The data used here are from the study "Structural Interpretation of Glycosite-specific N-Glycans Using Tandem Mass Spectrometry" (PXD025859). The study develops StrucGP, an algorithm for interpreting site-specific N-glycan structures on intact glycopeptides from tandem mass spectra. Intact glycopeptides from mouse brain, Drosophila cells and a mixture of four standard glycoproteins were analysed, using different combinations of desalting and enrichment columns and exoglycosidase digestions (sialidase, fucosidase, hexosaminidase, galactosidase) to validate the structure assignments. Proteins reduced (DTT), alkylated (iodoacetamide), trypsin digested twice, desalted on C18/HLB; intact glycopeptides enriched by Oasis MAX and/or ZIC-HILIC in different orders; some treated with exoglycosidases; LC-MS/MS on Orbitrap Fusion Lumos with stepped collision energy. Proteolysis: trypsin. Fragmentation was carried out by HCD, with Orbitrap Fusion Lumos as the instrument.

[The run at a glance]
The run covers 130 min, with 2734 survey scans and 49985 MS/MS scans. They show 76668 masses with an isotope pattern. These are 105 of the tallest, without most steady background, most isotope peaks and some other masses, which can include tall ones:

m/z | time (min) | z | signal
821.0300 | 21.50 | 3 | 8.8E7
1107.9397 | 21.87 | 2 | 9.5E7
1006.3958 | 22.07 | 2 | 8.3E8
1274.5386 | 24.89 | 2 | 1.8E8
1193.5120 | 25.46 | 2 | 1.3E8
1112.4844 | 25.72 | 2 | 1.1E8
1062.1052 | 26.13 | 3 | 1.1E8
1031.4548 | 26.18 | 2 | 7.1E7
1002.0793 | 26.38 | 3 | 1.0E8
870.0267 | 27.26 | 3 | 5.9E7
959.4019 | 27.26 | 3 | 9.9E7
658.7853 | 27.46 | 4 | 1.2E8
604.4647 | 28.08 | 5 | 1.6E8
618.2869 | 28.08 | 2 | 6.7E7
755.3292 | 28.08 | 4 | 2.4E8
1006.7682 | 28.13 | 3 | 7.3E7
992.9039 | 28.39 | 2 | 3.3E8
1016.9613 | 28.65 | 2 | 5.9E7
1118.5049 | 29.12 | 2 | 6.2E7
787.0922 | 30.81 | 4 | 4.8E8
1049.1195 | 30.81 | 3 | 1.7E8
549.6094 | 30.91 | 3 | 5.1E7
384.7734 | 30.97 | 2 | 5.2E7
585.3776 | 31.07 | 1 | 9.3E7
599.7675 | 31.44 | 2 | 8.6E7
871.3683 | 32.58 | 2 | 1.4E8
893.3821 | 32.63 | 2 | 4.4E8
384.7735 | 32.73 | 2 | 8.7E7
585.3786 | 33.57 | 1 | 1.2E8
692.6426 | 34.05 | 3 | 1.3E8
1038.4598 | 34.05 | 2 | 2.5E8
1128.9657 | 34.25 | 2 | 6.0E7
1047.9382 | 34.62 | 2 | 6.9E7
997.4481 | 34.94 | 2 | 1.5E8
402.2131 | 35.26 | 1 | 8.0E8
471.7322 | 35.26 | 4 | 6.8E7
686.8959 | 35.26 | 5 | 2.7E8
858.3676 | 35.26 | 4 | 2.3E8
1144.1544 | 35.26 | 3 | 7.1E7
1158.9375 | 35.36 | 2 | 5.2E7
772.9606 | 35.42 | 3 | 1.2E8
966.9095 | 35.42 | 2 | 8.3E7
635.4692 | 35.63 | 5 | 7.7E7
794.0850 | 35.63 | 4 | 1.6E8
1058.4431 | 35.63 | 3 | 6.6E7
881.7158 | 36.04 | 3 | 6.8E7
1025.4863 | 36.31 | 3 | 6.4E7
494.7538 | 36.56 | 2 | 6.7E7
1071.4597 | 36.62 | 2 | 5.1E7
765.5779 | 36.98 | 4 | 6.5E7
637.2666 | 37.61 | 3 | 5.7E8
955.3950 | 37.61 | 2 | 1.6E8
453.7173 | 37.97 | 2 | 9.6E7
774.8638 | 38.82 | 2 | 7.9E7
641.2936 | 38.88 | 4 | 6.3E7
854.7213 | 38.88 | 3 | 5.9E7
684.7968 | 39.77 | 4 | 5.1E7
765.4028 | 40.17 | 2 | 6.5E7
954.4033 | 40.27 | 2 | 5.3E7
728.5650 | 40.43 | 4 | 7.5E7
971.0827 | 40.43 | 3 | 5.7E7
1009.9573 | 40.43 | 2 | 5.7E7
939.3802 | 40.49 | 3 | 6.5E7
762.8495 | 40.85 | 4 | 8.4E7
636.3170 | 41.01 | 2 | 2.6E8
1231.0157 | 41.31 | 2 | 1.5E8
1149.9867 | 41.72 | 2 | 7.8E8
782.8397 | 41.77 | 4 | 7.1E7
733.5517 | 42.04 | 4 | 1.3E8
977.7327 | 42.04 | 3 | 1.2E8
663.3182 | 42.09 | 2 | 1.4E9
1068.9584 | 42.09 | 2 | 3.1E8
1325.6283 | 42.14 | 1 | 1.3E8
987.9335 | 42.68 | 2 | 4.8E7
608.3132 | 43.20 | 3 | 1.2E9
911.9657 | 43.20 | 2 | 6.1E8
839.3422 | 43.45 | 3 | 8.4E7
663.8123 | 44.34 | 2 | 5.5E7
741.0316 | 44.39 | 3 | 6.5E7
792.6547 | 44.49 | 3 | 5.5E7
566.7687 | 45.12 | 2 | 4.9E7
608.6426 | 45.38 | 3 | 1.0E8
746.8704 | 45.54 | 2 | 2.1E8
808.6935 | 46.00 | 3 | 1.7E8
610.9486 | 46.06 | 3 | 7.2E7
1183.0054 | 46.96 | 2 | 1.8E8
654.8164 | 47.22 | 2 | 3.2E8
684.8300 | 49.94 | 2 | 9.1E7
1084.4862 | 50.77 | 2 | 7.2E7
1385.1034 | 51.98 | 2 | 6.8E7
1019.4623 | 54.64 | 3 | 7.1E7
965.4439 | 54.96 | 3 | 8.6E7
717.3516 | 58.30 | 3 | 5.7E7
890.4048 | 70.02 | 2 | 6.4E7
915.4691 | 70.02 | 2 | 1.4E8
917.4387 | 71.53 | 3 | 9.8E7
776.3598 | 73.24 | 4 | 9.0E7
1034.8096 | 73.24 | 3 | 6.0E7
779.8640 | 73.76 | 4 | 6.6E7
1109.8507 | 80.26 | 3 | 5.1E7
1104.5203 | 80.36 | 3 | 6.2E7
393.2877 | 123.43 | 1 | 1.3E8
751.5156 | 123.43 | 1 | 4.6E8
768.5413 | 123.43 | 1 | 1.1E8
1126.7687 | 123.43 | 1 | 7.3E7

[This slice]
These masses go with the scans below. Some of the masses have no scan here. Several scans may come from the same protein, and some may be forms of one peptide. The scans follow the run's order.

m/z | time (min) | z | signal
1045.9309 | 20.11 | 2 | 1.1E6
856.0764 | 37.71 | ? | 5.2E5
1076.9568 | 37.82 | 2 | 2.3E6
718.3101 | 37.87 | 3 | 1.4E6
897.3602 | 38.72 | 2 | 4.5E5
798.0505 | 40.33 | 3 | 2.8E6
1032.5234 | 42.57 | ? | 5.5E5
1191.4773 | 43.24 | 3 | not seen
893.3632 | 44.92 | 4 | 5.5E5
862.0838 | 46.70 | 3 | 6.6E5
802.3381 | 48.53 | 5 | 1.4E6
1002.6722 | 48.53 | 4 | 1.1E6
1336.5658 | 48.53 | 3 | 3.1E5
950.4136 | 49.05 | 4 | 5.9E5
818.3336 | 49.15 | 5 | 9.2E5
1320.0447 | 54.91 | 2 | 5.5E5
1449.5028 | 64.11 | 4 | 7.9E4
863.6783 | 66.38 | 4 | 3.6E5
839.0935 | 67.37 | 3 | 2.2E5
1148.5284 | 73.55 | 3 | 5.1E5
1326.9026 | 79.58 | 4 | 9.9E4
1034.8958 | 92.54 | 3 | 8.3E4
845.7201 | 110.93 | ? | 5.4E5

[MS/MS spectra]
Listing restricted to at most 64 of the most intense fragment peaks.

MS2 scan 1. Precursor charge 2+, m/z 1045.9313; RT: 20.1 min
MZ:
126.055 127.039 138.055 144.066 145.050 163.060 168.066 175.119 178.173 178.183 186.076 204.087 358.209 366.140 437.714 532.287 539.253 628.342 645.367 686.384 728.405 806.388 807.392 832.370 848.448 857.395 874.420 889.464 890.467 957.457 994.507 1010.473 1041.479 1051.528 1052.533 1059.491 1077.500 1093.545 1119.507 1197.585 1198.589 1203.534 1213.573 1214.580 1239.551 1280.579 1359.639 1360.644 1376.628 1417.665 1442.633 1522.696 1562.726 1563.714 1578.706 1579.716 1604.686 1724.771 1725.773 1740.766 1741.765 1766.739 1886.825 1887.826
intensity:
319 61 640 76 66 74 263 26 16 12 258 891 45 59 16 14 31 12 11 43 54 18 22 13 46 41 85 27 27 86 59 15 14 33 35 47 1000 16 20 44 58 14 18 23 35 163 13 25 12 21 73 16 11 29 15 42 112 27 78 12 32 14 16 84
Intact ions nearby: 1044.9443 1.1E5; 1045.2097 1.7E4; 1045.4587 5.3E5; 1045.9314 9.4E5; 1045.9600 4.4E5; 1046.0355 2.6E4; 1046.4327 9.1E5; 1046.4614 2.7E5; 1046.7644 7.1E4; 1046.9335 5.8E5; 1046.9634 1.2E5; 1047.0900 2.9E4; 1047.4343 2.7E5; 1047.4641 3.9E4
Putative IDs:
- MPN(+1216.42)GTQAR: 90%
From: Sushi domain-containing protein 2 (Susd2, Q9DBX3)
Peaks accounted for: 175.119 y1+ +R | 532.287 y5+ | 138.055 HexNAc fragment oxonium | 144.066 HexNAc fragment oxonium | 168.066 HexNAc-2H2O oxonium | 186.076 HexNAc-H2O oxonium | 204.087 HexNAc oxonium | 366.140 HexHexNAc oxonium | 437.714 Y0++ | 539.253 Y1++ | 874.420 Y0+ | 1077.500 Y1+ | 1280.579 Y2+ | 1442.633 Y3+ | 1604.686 Y4+ | 1766.739 Y5+

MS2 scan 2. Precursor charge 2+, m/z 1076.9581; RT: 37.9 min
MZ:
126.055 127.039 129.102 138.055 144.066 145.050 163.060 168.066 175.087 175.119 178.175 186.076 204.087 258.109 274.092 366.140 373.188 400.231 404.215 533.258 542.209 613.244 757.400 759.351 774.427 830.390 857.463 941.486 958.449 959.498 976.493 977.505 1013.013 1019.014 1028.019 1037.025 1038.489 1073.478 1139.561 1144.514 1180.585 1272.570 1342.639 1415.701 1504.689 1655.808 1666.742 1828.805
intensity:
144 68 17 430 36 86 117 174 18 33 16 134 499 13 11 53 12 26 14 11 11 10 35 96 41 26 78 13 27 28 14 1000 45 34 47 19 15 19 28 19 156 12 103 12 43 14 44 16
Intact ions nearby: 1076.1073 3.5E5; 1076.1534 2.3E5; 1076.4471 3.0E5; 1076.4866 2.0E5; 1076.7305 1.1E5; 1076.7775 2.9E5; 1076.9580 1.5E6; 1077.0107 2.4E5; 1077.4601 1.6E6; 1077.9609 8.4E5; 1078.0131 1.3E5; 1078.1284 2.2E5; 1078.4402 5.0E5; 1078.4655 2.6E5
Putative IDs:
- SASHSGQDTEDAGSSMSTLER: 60%
- KEEEEEEENRMSEEAER: 15%
From: Netrin receptor DCC (Dcc, P70211), if the peptide is right
Peaks accounted for under the best match: 175.119 y1+ +R | 1038.489 y10+ | 613.244 b13-H2O++

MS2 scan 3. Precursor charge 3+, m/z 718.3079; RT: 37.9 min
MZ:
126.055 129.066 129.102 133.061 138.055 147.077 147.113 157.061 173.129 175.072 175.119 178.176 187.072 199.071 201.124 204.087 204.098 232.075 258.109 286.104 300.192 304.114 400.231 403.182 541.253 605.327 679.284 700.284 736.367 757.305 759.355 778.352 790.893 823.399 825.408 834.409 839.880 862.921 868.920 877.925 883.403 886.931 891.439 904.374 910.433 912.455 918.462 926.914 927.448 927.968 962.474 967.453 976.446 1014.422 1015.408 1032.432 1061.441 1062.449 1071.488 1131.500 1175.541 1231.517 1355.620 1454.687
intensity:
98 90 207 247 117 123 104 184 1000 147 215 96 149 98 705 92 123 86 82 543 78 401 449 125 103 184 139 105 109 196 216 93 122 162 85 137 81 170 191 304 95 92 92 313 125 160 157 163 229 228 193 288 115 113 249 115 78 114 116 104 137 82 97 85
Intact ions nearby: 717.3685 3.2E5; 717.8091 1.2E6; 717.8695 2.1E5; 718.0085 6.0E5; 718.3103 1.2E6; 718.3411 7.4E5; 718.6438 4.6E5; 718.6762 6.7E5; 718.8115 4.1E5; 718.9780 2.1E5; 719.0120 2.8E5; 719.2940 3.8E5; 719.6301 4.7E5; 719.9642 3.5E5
Putative IDs:
- SASHSGQDTEDAGSSMSTLER: 90%
From: Netrin receptor DCC (Dcc, P70211)
Peaks accounted for: 175.119 y1+ +R | 605.327 y5+ | 736.367 y6+ +M | 823.399 y7+ +S | 910.433 y8+ +S | 967.453 y9+ +G

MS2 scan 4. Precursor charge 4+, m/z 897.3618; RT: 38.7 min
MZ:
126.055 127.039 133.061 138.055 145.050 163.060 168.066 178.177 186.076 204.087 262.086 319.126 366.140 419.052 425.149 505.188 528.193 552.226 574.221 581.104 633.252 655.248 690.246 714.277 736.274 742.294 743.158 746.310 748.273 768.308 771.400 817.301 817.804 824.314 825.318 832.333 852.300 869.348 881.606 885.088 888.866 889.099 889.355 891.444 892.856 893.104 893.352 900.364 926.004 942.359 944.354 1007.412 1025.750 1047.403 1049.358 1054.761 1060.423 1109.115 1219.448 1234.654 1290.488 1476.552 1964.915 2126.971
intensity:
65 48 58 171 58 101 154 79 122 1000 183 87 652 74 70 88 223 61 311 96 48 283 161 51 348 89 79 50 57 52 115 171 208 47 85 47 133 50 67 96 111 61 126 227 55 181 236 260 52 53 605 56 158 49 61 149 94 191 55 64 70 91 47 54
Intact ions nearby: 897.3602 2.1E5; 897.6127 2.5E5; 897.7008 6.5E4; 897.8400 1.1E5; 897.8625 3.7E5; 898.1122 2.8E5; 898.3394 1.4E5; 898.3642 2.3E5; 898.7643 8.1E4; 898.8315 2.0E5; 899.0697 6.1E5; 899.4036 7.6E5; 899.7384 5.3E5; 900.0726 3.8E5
Putative IDs: no reliable match

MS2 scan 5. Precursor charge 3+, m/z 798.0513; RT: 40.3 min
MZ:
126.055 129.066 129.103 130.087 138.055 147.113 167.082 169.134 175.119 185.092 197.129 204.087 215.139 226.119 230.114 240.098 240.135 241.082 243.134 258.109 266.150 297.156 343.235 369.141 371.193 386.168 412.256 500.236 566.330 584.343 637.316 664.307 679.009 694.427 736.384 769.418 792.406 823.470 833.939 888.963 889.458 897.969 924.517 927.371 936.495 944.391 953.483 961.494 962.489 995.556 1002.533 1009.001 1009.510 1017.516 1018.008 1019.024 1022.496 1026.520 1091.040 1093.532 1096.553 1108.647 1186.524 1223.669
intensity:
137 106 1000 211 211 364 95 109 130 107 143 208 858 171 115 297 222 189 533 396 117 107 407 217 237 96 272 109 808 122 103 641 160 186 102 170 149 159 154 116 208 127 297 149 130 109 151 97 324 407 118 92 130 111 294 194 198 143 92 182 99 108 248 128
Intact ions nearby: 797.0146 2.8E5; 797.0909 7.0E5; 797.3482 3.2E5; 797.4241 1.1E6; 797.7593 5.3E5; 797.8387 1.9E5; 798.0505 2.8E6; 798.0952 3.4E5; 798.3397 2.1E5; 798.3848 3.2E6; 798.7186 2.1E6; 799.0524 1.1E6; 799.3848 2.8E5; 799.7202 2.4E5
Putative IDs:
- LEQEQEGEKDIATEKPGS(+79.97)PVK: 99%
From: Beta-adducin (Add2, Q9QYB8)
Peaks accounted for: 147.113 y1+ +K | 343.235 y3+ +PV | 664.307 y6+ +PGS(+79.97) | 792.406 y7+ +K | 1022.496 y9+ +TE | 1093.532 y10+ +A | 243.134 b2+ +LE | 371.193 b3+ +Q | 500.236 b4+ +E | 1186.524 b10+ | 129.103 y1-H2O+ | 130.087 y1-NH3+ | 412.256 y4-H3PO4+ | 566.330 y6-H3PO4+ | 694.427 y7-H3PO4+ | 823.470 y8-H3PO4+ | 924.517 y9-H3PO4+ | 995.556 y10-H3PO4+ | 1108.647 y11-H3PO4+ | 1223.669 y12-H3PO4+ | 769.418 y15-H3PO4++ | 833.939 y16-H3PO4++ | 897.969 y17-H3PO4++ | 962.489 y18-H3PO4++ | 1026.520 y19-H3PO4++ | 1091.040 y20-H3PO4++ | 215.139 a2+ | 169.134 internal-PV-CO | 197.129 internal-PV | 230.114 internal-EQ-CO | 240.098 internal-EQ-H2O | 258.109 internal-EQ | 386.168 internal-QEQ

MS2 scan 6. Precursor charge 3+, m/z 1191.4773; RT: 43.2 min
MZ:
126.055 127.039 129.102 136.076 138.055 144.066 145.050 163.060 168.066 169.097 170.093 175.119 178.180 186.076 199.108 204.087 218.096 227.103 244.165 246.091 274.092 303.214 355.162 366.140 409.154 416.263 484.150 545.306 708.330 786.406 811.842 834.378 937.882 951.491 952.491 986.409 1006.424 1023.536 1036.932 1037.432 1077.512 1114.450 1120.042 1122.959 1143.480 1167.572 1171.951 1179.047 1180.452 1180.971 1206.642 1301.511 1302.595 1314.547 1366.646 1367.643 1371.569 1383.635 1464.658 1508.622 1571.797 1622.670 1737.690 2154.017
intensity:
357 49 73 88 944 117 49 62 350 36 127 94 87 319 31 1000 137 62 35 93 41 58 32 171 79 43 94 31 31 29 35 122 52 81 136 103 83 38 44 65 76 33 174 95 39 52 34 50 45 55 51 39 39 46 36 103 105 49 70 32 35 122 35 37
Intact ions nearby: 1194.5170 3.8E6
Putative IDs:
- NMYSGGENVQMN(+0.98)GDTPHDGGHGGGGHGDC(+57.02)EELQR at M+2: 85%
From: Electrogenic sodium bicarbonate cotransporter 1 (Slc4a4, O88343)
Peaks accounted for: 175.119 y1+ +R | 416.263 y3+ +LQ | 545.306 y4+ +E | 834.378 y6+ +C(+57.02)E | 1006.424 y8+ +GD | 1143.480 y9+ +H | 1314.547 y12+ +GGG | 1371.569 y13+ +G | 1508.622 y14+ +H | 1622.670 y16+ +GG | 811.842 y16++ | 1737.690 y17+ +D | 937.882 y18++ +H | 986.409 y19++ +P | 1036.932 y20++ +T | 1122.959 y22++ +GD | 246.091 b2+ +NM | 409.154 b3+ +Y | 1114.450 y22-NH3++ | 1171.951 y23-NH3++ | 1301.511 y25-NH3++ | 218.096 a2+ | 136.076 imm(Y) | 1037.432 y20++ isotope

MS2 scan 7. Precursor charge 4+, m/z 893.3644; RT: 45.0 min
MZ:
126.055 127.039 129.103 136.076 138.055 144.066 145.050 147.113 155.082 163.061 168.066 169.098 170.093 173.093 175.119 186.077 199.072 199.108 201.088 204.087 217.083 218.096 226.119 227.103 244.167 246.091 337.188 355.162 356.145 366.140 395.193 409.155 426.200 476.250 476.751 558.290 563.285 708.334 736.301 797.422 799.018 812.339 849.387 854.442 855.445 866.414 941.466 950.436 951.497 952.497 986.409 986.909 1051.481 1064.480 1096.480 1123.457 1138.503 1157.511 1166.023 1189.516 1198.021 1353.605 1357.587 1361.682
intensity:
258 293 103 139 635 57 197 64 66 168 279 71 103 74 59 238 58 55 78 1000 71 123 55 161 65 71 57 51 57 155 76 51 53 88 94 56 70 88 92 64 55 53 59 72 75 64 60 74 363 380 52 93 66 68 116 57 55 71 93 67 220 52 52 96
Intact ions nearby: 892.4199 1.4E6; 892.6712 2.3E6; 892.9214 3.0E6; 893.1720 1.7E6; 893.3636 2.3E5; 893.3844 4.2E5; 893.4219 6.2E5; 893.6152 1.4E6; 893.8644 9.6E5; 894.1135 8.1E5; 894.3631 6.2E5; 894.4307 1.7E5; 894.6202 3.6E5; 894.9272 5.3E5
Putative IDs:
- NMYSGGENVQMNGDTPHDGGHGGGGHGDC(+57.02)EELQ(+0.98)R: 40%
From: Electrogenic sodium bicarbonate cotransporter 1 (Slc4a4, O88343), if the peptide is right
Peaks accounted for: 175.119 y1+ +R | 812.339 y16++ | 986.909 y19++ +PHD | 1123.457 y22++ +GDT | 246.091 b2+ +NM | 409.155 b3+ +Y | 218.096 a2+ | 136.076 imm(Y)

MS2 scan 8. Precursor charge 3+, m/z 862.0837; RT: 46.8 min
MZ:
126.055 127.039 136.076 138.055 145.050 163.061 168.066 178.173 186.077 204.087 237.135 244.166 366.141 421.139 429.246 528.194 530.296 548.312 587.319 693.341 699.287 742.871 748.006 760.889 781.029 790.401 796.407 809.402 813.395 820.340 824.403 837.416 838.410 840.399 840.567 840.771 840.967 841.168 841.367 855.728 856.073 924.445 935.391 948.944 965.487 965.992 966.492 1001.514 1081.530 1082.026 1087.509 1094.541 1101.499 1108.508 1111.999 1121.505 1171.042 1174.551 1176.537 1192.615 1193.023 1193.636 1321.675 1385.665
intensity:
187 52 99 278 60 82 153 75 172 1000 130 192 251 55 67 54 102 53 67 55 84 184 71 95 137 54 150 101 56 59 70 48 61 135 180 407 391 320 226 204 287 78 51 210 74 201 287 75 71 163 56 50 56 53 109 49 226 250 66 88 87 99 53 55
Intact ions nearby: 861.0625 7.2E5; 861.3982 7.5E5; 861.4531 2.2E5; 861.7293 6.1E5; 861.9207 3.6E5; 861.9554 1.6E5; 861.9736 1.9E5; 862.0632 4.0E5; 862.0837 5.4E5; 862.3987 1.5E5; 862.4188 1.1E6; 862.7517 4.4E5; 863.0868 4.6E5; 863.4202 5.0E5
Putative IDs:
- HVC(+57.02)DEEEVEGHHTIYIGVHVPK: 60%
From: Electrogenic sodium bicarbonate cotransporter 1 (Slc4a4, O88343), if the peptide is right
Peaks accounted for: 244.166 y2+ +PK | 1094.541 y19++ | 1174.551 y20++ +C(+57.02) | 237.135 b2+ +HV | 1121.505 b19++ | 1171.042 b20++ +V | 856.073 precursor-H2O+++ | 136.076 imm(Y)

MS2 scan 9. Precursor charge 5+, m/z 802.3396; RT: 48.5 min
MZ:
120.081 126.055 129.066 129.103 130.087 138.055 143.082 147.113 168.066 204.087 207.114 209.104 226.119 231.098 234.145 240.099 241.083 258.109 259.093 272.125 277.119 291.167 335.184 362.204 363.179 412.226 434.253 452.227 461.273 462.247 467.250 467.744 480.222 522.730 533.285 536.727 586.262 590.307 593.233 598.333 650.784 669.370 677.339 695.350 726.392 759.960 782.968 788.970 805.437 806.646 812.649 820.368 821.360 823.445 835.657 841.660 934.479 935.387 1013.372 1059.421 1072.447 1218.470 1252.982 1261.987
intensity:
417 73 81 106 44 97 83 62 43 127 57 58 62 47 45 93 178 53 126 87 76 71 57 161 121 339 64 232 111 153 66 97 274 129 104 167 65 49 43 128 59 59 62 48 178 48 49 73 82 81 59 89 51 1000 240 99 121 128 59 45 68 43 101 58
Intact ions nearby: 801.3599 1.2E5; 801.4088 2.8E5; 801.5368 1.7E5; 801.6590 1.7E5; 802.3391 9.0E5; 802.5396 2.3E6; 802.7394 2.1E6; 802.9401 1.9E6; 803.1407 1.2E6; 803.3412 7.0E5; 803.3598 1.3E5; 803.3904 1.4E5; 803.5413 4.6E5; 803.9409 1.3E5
Putative IDs:
- AAEAHPQDDHVEEEC(+57.02)FHDC(+57.02)SASFEEEQPGAHVAGSK: 99%
From: Tetratricopeptide repeat protein 1 (Ttc1, Q91Z38)
Peaks accounted for: 147.113 y1+ +K | 234.145 y2+ +S | 291.167 y3+ +G | 362.204 y4+ +A | 461.273 y5+ +V | 598.333 y6+ +H | 669.370 y7+ +A | 335.184 y7++ | 726.392 y8+ +G | 823.445 y9+ +P | 412.226 y9++ | 143.082 b2+ +AA | 272.125 b3+ +E | 480.222 b5+ +AH | 820.368 b8+ +PQD | 935.387 b9+ +D | 1072.447 b10+ +H | 536.727 b10++ | 586.262 b11++ +V | 650.784 b12++ +E | 1059.421 b18++ | 759.960 b19+++ +C(+57.02) | 788.970 b20+++ +S | 1218.470 b21++ +A | 812.649 b21+++ | 1261.987 b22++ +S | 841.660 b22+++ | 129.103 y1-H2O+ | 130.087 y1-NH3+ | 805.437 y9-H2O+ | 934.479 y10-NH3+ | 467.250 y10-H2O++ | 467.744 y10-NH3++ | 1252.982 b22-H2O++ | 452.227 a5+ | 129.066 internal-GA | 209.104 internal-AH | 226.119 internal-PQ | 231.098 internal-EE-CO | 240.099 internal-EQ-H2O | 241.083 internal-EE-H2O | 258.109 internal-EQ | 259.093 internal-EE | 277.119 internal-FE | 363.179 internal-HPQ | 462.247 internal-PGAHV | 533.285 internal-PGAHVA | 593.233 internal-PQDDH | 120.081 imm(F)

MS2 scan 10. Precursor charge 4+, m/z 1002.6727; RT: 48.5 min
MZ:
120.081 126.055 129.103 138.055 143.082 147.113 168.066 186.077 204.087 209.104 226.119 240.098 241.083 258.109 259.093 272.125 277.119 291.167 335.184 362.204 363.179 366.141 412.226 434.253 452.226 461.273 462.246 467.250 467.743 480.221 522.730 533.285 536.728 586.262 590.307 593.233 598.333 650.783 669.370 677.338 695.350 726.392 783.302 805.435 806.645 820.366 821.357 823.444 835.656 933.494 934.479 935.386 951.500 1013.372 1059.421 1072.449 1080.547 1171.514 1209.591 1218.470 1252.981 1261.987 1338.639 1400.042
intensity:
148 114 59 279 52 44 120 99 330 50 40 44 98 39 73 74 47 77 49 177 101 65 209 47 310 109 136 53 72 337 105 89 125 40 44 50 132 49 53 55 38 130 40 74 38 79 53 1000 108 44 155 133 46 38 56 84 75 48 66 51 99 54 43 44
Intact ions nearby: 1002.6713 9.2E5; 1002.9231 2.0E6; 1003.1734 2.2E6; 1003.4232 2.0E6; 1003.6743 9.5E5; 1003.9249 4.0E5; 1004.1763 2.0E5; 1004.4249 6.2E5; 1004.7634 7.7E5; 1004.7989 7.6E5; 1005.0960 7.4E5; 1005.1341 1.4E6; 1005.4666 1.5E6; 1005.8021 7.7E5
Same neutral mass as scan 9, in a different charge state and at about the same time. Shared peaks include that scan's y3+, y4+, y5+, y6+, y7+, y8+, y9+ and y9++.
Putative IDs:
- AAEAHPQDDHVEEEC(+57.02)FHDC(+57.02)SASFEEEQPGAHVAGSK: 99%
From: Tetratricopeptide repeat protein 1 (Ttc1, Q91Z38)
Peaks accounted for: 147.113 y1+ +K | 291.167 y3+ +GS | 362.204 y4+ +A | 461.273 y5+ +V | 598.333 y6+ +H | 669.370 y7+ +A | 726.392 y8+ +G | 823.444 y9+ +P | 412.226 y9++ | 951.500 y10+ +Q | 1080.547 y11+ +E | 1209.591 y12+ +E | 1338.639 y13+ +E | 143.082 b2+ +AA | 272.125 b3+ +E | 480.221 b5+ +AH | 820.366 b8+ +PQD | 935.386 b9+ +D | 1072.449 b10+ +H | 536.728 b10++ | 1171.514 b11+ +V | 586.262 b11++ | 650.783 b12++ +E | 1059.421 b18++ | 1218.470 b21++ +C(+57.02)SA | 1261.987 b22++ +S | 1400.042 b24++ +FE | 129.103 y1-H2O+ | 805.435 y9-H2O+ | 933.494 y10-H2O+ | 934.479 y10-NH3+ | 467.250 y10-H2O++ | 467.743 y10-NH3++ | 1252.981 b22-H2O++ | 452.226 a5+ | 209.104 internal-AH | 226.119 internal-PQ | 240.098 internal-EQ-H2O | 241.083 internal-EE-H2O | 258.109 internal-EQ | 259.093 internal-EE | 277.119 internal-FE | 363.179 internal-HPQ | 462.246 internal-PGAHV | 533.285 internal-PGAHVA | 593.233 internal-PQDDH | 120.081 imm(F)

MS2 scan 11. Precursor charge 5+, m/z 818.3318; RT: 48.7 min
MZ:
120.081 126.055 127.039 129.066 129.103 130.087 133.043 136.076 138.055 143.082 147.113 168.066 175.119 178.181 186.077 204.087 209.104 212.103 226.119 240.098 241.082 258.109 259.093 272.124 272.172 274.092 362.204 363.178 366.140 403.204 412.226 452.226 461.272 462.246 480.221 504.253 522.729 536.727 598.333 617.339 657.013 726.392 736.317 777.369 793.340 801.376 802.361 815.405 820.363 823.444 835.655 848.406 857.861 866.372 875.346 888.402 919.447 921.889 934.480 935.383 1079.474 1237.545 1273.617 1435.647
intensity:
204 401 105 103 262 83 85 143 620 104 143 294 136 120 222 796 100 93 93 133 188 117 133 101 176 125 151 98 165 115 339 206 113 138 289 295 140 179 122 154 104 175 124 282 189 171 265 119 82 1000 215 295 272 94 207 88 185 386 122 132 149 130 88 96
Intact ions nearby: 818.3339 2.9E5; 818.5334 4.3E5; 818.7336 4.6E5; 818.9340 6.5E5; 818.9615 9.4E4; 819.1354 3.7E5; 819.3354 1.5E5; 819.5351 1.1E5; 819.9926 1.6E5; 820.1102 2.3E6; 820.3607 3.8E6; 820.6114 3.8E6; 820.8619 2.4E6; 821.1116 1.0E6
Putative IDs:
- AAEAHPQDDHVEEEC(+57.02)FHDC(+57.02)S(+79.97)ASFEEEQPGAHVAGSK: 45%
- AAEAHPQDDHVEEEC(+57.02)FHDC(+57.02)SAS(+79.97)FEEEQPGAHVAGSK: 45%
From: Tetratricopeptide repeat protein 1 (Ttc1, Q91Z38)
Peaks accounted for under the best match: 147.113 y1+ +K | 362.204 y4+ +AGS | 461.272 y5+ +V | 598.333 y6+ +H | 726.392 y8+ +GA | 823.444 y9+ +P | 412.226 y9++ | 143.082 b2+ +AA | 272.124 b3+ +E | 480.221 b5+ +AH | 820.363 b8+ +PQD | 935.383 b9+ +D | 536.727 b10++ +H | 129.103 y1-H2O+ | 130.087 y1-NH3+ | 934.480 y10-NH3+ | 452.226 a5+ | 226.119 internal-PGA | 363.178 internal-HPQ | 462.246 internal-PGAHV | 120.081 imm(F) | 133.043 imm(C(cam))

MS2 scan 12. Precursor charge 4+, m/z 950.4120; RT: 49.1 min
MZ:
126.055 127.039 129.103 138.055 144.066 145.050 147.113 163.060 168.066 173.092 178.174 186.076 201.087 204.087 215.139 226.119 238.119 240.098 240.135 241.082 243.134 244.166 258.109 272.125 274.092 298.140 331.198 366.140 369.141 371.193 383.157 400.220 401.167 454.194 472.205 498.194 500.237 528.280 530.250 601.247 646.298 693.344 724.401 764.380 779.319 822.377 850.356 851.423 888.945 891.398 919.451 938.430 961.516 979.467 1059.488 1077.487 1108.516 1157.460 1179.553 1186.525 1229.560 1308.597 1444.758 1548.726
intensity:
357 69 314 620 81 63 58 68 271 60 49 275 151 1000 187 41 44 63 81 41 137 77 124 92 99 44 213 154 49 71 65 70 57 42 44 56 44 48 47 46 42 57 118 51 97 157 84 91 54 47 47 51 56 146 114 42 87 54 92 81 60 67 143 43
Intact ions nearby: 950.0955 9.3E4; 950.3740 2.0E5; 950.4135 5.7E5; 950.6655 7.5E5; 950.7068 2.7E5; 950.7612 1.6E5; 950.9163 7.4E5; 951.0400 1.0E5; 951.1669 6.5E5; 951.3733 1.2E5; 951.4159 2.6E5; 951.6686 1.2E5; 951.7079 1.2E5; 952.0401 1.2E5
Putative IDs:
- LEQEQEGEKDIATEKPGS(+79.97)PVKST(+79.97)PAS(+79.97)PVQS(+79.97)PSK: 30%
- LEQEQEGEKDIATEKPGSPVKS(+79.97)T(+79.97)PAS(+79.97)PVQS(+79.97)PSK: 20%
- LEQEQEGEKDIATEKPGS(+79.97)PVKS(+79.97)TPAS(+79.97)PVQS(+79.97)PSK: 20%
- LEQEQEGEKDIAT(+79.97)EKPGSPVKST(+79.97)PAS(+79.97)PVQS(+79.97)PSK: 5%
From: Beta-adducin (Add2, Q9QYB8), if the peptide is right
Peaks accounted for under the best match: 147.113 y1+ +K | 331.198 y3+ +PS | 498.194 y4+ +S(+79.97) | 822.377 y7+ +PVQ | 1157.460 y10+ +PAS(+79.97) | 243.134 b2+ +LE | 371.193 b3+ +Q | 500.237 b4+ +E | 1186.525 b10+ | 129.103 y1-H2O+ | 400.220 y4-H3PO4+ | 528.280 y5-H3PO4+ | 724.401 y7-H3PO4+ | 891.398 y8-H3PO4+ | 1059.488 y10-H3PO4+ | 530.250 y10-H3PO4++ | 215.139 a2+ | 646.298 internal-PGS(+79.97)PVK

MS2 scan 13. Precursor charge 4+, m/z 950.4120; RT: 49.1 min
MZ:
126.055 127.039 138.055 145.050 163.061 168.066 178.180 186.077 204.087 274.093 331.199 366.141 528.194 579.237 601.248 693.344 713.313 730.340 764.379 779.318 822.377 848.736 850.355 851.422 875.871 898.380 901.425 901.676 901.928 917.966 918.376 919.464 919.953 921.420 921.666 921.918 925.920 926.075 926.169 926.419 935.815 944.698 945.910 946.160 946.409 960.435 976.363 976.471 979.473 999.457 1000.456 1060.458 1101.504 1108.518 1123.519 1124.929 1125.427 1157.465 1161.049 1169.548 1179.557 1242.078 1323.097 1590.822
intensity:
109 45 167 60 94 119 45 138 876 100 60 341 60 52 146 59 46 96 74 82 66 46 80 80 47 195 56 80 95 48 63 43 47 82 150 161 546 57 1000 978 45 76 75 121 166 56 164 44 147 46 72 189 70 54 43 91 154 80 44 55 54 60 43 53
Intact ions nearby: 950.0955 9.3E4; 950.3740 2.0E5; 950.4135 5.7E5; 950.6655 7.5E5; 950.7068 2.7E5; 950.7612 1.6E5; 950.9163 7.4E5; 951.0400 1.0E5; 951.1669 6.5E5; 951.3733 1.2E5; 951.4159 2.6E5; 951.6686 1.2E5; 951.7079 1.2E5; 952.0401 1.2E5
Putative IDs: no reliable match

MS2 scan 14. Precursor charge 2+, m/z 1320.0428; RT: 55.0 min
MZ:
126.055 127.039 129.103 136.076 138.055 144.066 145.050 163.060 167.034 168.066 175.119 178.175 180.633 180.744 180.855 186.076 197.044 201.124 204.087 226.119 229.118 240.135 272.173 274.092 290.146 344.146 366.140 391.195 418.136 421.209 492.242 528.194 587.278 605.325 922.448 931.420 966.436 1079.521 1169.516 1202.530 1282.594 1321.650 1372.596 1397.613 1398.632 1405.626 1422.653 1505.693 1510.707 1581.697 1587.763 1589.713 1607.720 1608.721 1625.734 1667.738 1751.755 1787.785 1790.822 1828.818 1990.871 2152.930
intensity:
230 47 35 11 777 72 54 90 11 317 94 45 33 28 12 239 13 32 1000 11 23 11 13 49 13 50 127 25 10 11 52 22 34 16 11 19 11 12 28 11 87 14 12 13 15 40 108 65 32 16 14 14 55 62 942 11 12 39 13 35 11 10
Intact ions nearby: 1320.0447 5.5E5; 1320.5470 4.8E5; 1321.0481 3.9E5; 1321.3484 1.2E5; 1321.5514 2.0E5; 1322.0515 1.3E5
Putative IDs:
- DLDLSC(+57.02)N(+1216.42)ITTDR: 90%
From: Prostaglandin F2 receptor negative regulator (Ptgfrn, Q9WV91)
Peaks accounted for: 175.119 y1+ +R | 290.146 y2+ +D | 391.195 y3+ +T | 492.242 y4+ +T | 605.325 y5+ +I | 966.436 y8+ +SC(+57.02)N | 1079.521 y9+ +L | 229.118 b2+ +DL | 344.146 b3+ +D | 931.420 b8+ | 201.124 a2+ | 138.055 HexNAc fragment oxonium | 144.066 HexNAc fragment oxonium | 168.066 HexNAc-2H2O oxonium | 186.076 HexNAc-H2O oxonium | 204.087 HexNAc oxonium | 366.140 HexHexNAc oxonium | 528.194 Hex2HexNAc oxonium | 1422.653 Y0+ | 1625.734 Y1+ | 1828.818 Y2+ | 1990.871 Y3+ | 2152.930 Y4+

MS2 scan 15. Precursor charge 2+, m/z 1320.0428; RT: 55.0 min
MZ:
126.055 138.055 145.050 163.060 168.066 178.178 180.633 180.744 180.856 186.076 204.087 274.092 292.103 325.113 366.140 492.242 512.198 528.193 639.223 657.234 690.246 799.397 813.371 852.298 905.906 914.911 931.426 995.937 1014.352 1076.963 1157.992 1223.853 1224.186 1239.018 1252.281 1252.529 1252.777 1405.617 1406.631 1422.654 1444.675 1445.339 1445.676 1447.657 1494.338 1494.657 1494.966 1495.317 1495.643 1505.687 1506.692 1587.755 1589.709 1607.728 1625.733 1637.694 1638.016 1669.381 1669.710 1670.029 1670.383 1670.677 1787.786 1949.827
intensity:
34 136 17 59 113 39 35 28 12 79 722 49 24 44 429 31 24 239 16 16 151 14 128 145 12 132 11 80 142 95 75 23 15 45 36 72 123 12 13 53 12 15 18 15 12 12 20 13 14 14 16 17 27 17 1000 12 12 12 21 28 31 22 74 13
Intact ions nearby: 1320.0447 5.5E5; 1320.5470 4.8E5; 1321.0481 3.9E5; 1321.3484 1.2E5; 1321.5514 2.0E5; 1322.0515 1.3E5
Putative IDs: no peptide assigned

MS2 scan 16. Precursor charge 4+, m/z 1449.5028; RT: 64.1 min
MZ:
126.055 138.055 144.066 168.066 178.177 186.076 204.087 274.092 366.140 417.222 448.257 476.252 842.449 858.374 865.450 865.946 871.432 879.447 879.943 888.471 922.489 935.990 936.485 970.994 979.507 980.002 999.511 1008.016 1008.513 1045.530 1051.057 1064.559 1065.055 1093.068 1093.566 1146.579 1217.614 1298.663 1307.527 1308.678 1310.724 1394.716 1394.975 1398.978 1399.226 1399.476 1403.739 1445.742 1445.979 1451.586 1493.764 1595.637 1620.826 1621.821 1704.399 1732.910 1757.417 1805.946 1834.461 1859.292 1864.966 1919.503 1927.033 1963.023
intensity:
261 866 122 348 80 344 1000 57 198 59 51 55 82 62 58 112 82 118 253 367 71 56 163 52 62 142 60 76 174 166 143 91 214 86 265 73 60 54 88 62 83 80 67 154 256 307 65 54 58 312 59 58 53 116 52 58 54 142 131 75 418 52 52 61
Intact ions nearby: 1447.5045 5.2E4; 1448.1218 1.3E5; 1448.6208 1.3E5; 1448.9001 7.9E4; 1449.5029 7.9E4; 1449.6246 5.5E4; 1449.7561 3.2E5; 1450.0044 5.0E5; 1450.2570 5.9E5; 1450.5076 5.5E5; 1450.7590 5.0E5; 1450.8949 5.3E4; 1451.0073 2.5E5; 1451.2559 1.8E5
Putative IDs: no confident match

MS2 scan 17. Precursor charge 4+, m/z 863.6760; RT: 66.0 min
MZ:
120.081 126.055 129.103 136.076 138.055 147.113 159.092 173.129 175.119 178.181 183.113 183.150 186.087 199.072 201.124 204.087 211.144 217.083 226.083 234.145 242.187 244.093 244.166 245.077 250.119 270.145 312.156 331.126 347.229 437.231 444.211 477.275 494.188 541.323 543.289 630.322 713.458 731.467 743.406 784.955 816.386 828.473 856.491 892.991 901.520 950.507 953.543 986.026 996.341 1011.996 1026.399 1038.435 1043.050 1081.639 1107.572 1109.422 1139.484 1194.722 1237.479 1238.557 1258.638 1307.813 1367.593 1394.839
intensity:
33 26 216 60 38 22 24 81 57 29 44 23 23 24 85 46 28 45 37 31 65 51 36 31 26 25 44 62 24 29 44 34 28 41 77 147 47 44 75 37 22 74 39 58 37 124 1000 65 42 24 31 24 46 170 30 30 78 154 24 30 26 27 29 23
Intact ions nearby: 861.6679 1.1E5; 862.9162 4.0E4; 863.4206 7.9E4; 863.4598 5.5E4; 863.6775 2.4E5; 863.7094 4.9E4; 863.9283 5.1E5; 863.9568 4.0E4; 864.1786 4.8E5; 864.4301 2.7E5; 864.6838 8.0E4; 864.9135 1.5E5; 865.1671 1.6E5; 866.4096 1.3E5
Putative IDs:
- ISENYSDKSDVENADESSSSILKPLISPAAER: 99%
From: Electrogenic sodium bicarbonate cotransporter 1 (Slc4a4, O88343)
Peaks accounted for: 175.119 y1+ +R | 543.289 y5+ | 630.322 y6+ +S | 743.406 y7+ +I | 856.491 y8+ +L | 953.543 y9+ +P | 477.275 y9++ | 1081.639 y10+ +K | 541.323 y10++ | 1194.722 y11+ +L | 1307.813 y12+ +I | 1394.839 y13+ +S | 784.955 y15++ +SS | 828.473 y16++ +S | 892.991 y17++ +E | 950.507 y18++ +D | 986.026 y19++ +A | 1043.050 y20++ +N | 1107.572 y21++ +E | 201.124 b2+ +IS | 444.211 b4+ +EN | 1139.484 b10+ | 1238.557 b11+ +V | 1367.593 b12+ +E | 183.113 b2-H2O+ | 312.156 b3-H2O+ | 173.129 a2+ | 183.150 internal-PL-CO | 186.087 internal-NA | 199.072 internal-SE-H2O | 211.144 internal-PL | 217.083 internal-SE | 226.083 internal-EN-H2O | 242.187 internal-LK | 244.093 internal-EN | 245.077 internal-DE | 331.126 internal-SEN | 494.188 internal-SENY | 136.076 imm(Y)
Looks chimeric with: KESESC(+57.02)DC(+57.02)LQGFQLTHSLGGGTGSGMGTLLISK/4 at m/z 864.67, with 147.113 y1+ | 234.145 y2+ | 347.229 y3+ | 731.467 y7+ | 996.341 b8+ | 1109.422 b9+ | 1237.479 b10+

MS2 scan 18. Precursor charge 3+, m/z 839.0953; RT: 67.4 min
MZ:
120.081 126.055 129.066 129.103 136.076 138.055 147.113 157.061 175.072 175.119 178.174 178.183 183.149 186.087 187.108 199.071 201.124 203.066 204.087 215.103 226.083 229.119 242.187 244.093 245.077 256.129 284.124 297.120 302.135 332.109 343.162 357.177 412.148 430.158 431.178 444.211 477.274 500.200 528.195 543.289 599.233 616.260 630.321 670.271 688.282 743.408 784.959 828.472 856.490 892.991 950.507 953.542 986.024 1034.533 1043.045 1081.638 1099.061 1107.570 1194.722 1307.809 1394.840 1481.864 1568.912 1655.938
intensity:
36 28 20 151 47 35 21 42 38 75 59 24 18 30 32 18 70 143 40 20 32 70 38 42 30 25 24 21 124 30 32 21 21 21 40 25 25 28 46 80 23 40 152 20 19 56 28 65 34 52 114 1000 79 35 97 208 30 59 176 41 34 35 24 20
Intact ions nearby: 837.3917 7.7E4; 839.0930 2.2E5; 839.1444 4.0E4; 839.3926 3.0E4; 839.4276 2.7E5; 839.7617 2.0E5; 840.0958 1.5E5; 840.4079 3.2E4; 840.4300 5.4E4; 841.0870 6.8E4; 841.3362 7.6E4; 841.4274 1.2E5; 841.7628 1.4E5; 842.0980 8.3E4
Relative to scan 17, this peptide measures about 936.41 Da lighter. The peaks in common include scan 17's y13+, y15++, y16++, y17++, y18++, y19++, y20++ and y21++. Shifted by that mass: scan 17's b10+ to 203.066 (b2+ here), b12+ to 431.178 (b4+ here).
Putative IDs:
- SDVENADESSSSILKPLISPAAER: 99%
From: Electrogenic sodium bicarbonate cotransporter 1 (Slc4a4, O88343)
Peaks accounted for: 175.119 y1+ +R | 543.289 y5+ | 630.321 y6+ +S | 743.408 y7+ +I | 856.490 y8+ +L | 953.542 y9+ +P | 477.274 y9++ | 1081.638 y10+ +K | 1194.722 y11+ +L | 1307.809 y12+ +I | 1394.840 y13+ +S | 1481.864 y14+ +S | 1568.912 y15+ +S | 784.959 y15++ | 1655.938 y16+ +S | 828.472 y16++ | 892.991 y17++ +E | 950.507 y18++ +D | 986.024 y19++ +A | 1043.045 y20++ +N | 1107.570 y21++ +E | 203.066 b2+ +SD | 302.135 b3+ +V | 431.178 b4+ +E | 616.260 b6+ +NA | 1034.533 y20-NH3++ | 1099.061 y21-NH3++ | 284.124 b3-H2O+ | 528.195 b5-NH3+ | 599.233 b6-NH3+ | 175.072 a2+ | 186.087 internal-NA | 187.108 internal-DV-CO | 201.124 internal-SI | 215.103 internal-DV | 226.083 internal-EN-H2O | 229.119 internal-VE | 242.187 internal-LK | 244.093 internal-EN | 245.077 internal-DE | 256.129 internal-SPA | 332.109 internal-DES | 343.162 internal-VEN | 430.158 internal-ENAD

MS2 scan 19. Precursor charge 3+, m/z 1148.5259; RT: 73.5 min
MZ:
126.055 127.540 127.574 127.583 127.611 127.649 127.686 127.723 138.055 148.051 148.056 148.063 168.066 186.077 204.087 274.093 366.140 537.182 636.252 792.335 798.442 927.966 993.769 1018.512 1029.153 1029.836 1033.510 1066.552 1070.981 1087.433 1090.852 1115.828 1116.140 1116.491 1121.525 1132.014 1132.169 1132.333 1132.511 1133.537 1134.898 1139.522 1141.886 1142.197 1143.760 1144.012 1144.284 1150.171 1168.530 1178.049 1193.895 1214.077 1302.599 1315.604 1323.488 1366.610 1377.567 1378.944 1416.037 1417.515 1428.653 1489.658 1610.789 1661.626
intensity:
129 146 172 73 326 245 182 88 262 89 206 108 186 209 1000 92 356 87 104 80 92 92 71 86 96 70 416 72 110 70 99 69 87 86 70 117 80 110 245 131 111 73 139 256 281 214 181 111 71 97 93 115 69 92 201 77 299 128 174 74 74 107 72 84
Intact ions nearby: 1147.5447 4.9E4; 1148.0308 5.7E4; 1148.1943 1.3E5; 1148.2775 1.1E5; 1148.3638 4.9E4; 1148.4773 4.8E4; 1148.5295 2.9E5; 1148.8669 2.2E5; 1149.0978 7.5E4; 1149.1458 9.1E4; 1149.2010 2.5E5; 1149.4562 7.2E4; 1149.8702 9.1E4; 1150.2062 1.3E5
Putative IDs:
- GDADTKDESEETVPNPFSQLTDQELEEYKK at M+1: 30%
- GDADTKDESEETVPN(+0.98)PFSQLTDQELEEYKK: 20%
From: Beta-adducin (Add2, Q9QYB8), if the peptide is right
Peaks accounted for under the best match: 1066.552 y8+ | 1610.789 y13+ | 927.966 y15++ +PF | 1033.510 y17++ +PN | 1090.852 y28+++ | 1377.567 b13+ | 1142.197 precursor-H2O+++

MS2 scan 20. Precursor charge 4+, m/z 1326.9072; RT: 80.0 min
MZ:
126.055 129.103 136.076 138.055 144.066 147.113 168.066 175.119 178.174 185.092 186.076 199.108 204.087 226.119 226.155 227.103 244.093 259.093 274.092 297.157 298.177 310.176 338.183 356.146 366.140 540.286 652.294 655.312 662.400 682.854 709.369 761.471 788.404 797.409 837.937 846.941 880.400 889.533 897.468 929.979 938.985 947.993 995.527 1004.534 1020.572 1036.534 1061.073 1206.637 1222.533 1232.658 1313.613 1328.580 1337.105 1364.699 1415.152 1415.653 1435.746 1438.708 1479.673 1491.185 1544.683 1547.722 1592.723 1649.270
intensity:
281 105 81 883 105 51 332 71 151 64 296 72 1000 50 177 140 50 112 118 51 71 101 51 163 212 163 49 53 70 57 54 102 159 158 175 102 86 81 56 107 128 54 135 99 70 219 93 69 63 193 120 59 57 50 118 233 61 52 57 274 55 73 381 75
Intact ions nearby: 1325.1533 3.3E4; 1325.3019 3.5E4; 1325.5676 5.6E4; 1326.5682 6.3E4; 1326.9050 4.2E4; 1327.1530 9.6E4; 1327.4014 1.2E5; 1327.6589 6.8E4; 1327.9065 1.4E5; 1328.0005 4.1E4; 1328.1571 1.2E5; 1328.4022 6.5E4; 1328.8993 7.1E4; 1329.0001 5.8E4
Putative IDs: none found

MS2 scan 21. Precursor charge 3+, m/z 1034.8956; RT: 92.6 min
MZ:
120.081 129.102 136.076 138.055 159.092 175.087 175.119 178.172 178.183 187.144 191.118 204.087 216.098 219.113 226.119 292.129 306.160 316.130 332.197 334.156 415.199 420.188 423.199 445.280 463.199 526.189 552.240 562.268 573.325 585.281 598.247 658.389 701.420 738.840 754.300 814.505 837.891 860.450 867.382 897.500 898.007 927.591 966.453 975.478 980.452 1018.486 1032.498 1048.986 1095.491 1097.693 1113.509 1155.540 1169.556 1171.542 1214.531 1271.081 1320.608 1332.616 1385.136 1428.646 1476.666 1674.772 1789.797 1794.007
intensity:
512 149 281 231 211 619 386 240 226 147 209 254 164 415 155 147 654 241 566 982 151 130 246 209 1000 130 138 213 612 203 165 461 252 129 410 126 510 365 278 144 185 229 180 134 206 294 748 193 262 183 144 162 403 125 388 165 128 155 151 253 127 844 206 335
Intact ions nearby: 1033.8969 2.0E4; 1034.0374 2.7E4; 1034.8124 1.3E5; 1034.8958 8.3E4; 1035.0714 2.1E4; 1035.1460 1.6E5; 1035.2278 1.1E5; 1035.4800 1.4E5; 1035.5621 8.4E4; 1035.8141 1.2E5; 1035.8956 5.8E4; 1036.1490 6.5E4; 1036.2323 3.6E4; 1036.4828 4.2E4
Putative IDs:
- AFLLMVSQYQQPQENEVAVLLKPISEK: 90%
From: Adenylyl cyclase-associated protein 2 (Cap2, Q9CYT6)
Peaks accounted for: 573.325 y5+ | 701.420 y6+ +K | 814.505 y7+ +L | 927.591 y8+ +L | 1097.693 y10+ +AV | 1794.007 y16+ | 897.500 y16++ | 219.113 b2+ +AF | 332.197 b3+ +L | 445.280 b4+ +L | 129.102 y1-H2O+ | 191.118 a2+ | 420.188 internal-QYQ | 598.247 internal-PQENE | 120.081 imm(F) | 136.076 imm(Y) | 898.007 y16++ isotope
Looks chimeric with: FWEVISDEHGIDPTGSYHGDSDLQLER/3 at m/z 1034.81, with 175.119 y1+ | 334.156 b2+ | 463.199 b3+ | 562.268 b4+ | 658.389 y5+ | 860.450 y7+ | 975.478 y8+ | 1032.498 y9+ | 1169.556 y10+ | 1332.616 y11+ | 1428.646 b12+ | 1476.666 y13+ | 1674.772 y15+ | 1789.797 y16+

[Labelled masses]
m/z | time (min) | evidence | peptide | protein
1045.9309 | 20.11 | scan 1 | MPN(+1216.42)GTQAR | Susd2
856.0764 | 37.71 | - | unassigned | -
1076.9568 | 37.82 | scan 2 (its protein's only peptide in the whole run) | SASHSGQDTEDAGSSMSTLER (uncertain) | Dcc, if the peptide is right (rests on one peptide)
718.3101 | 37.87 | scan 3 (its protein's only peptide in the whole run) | SASHSGQDTEDAGSSMSTLER | Dcc (rests on one peptide)
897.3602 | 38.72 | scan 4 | unassigned | -
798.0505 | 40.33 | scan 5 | LEQEQEGEKDIATEKPGS(+79.97)PVK | Add2
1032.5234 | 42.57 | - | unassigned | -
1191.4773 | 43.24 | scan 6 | NMYSGGENVQMN(+0.98)GDTPHDGGHGGGGHGDC(+57.02)EELQR at M+2 | Slc4a4
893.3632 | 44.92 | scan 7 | NMYSGGENVQMNGDTPHDGGHGGGGHGDC(+57.02)EELQ(+0.98)R (only a guess) | Slc4a4, if the peptide is right
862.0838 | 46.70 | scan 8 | HVC(+57.02)DEEEVEGHHTIYIGVHVPK (uncertain) | Slc4a4, if the peptide is right
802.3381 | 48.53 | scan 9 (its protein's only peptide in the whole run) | AAEAHPQDDHVEEEC(+57.02)FHDC(+57.02)SASFEEEQPGAHVAGSK | Ttc1 (rests on one peptide)
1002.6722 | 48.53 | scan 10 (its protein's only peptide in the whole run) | AAEAHPQDDHVEEEC(+57.02)FHDC(+57.02)SASFEEEQPGAHVAGSK | Ttc1 (rests on one peptide)
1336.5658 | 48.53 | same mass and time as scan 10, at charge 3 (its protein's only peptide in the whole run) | AAEAHPQDDHVEEEC(+57.02)FHDC(+57.02)SASFEEEQPGAHVAGSK | Ttc1 (rests on one peptide)
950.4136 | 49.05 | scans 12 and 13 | LEQEQEGEKDIATEKPGS(+79.97)PVKST(+79.97)PAS(+79.97)PVQS(+79.97)PSK (only a guess) | Add2, if the peptide is right
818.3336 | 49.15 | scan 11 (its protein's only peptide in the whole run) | AAEAHPQDDHVEEEC(+57.02)FHDC(+57.02)S(+79.97)ASFEEEQPGAHVAGSK (site uncertain) | Ttc1 (rests on one peptide)
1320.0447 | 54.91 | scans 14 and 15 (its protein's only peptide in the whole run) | DLDLSC(+57.02)N(+1216.42)ITTDR | Ptgfrn (rests on one peptide)
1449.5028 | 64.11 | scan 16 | unassigned | -
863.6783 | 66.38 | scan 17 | ISENYSDKSDVENADESSSSILKPLISPAAER | Slc4a4
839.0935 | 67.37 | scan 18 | SDVENADESSSSILKPLISPAAER | Slc4a4
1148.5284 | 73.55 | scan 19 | GDADTKDESEETVPNPFSQLTDQELEEYKK at M+1 (only a guess) | Add2, if the peptide is right
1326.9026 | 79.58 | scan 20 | unassigned | -
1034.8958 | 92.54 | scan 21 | AFLLMVSQYQQPQENEVAVLLKPISEK | Cap2
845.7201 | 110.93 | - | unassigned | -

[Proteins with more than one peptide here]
- Scans 6, 17 and 18: 3 peptides of Electrogenic sodium bicarbonate cotransporter 1 (Slc4a4, O88343). These scans cover residues 60-91 and 405-438 of its 1079 residues. Scans 7 and 8 may belong here too.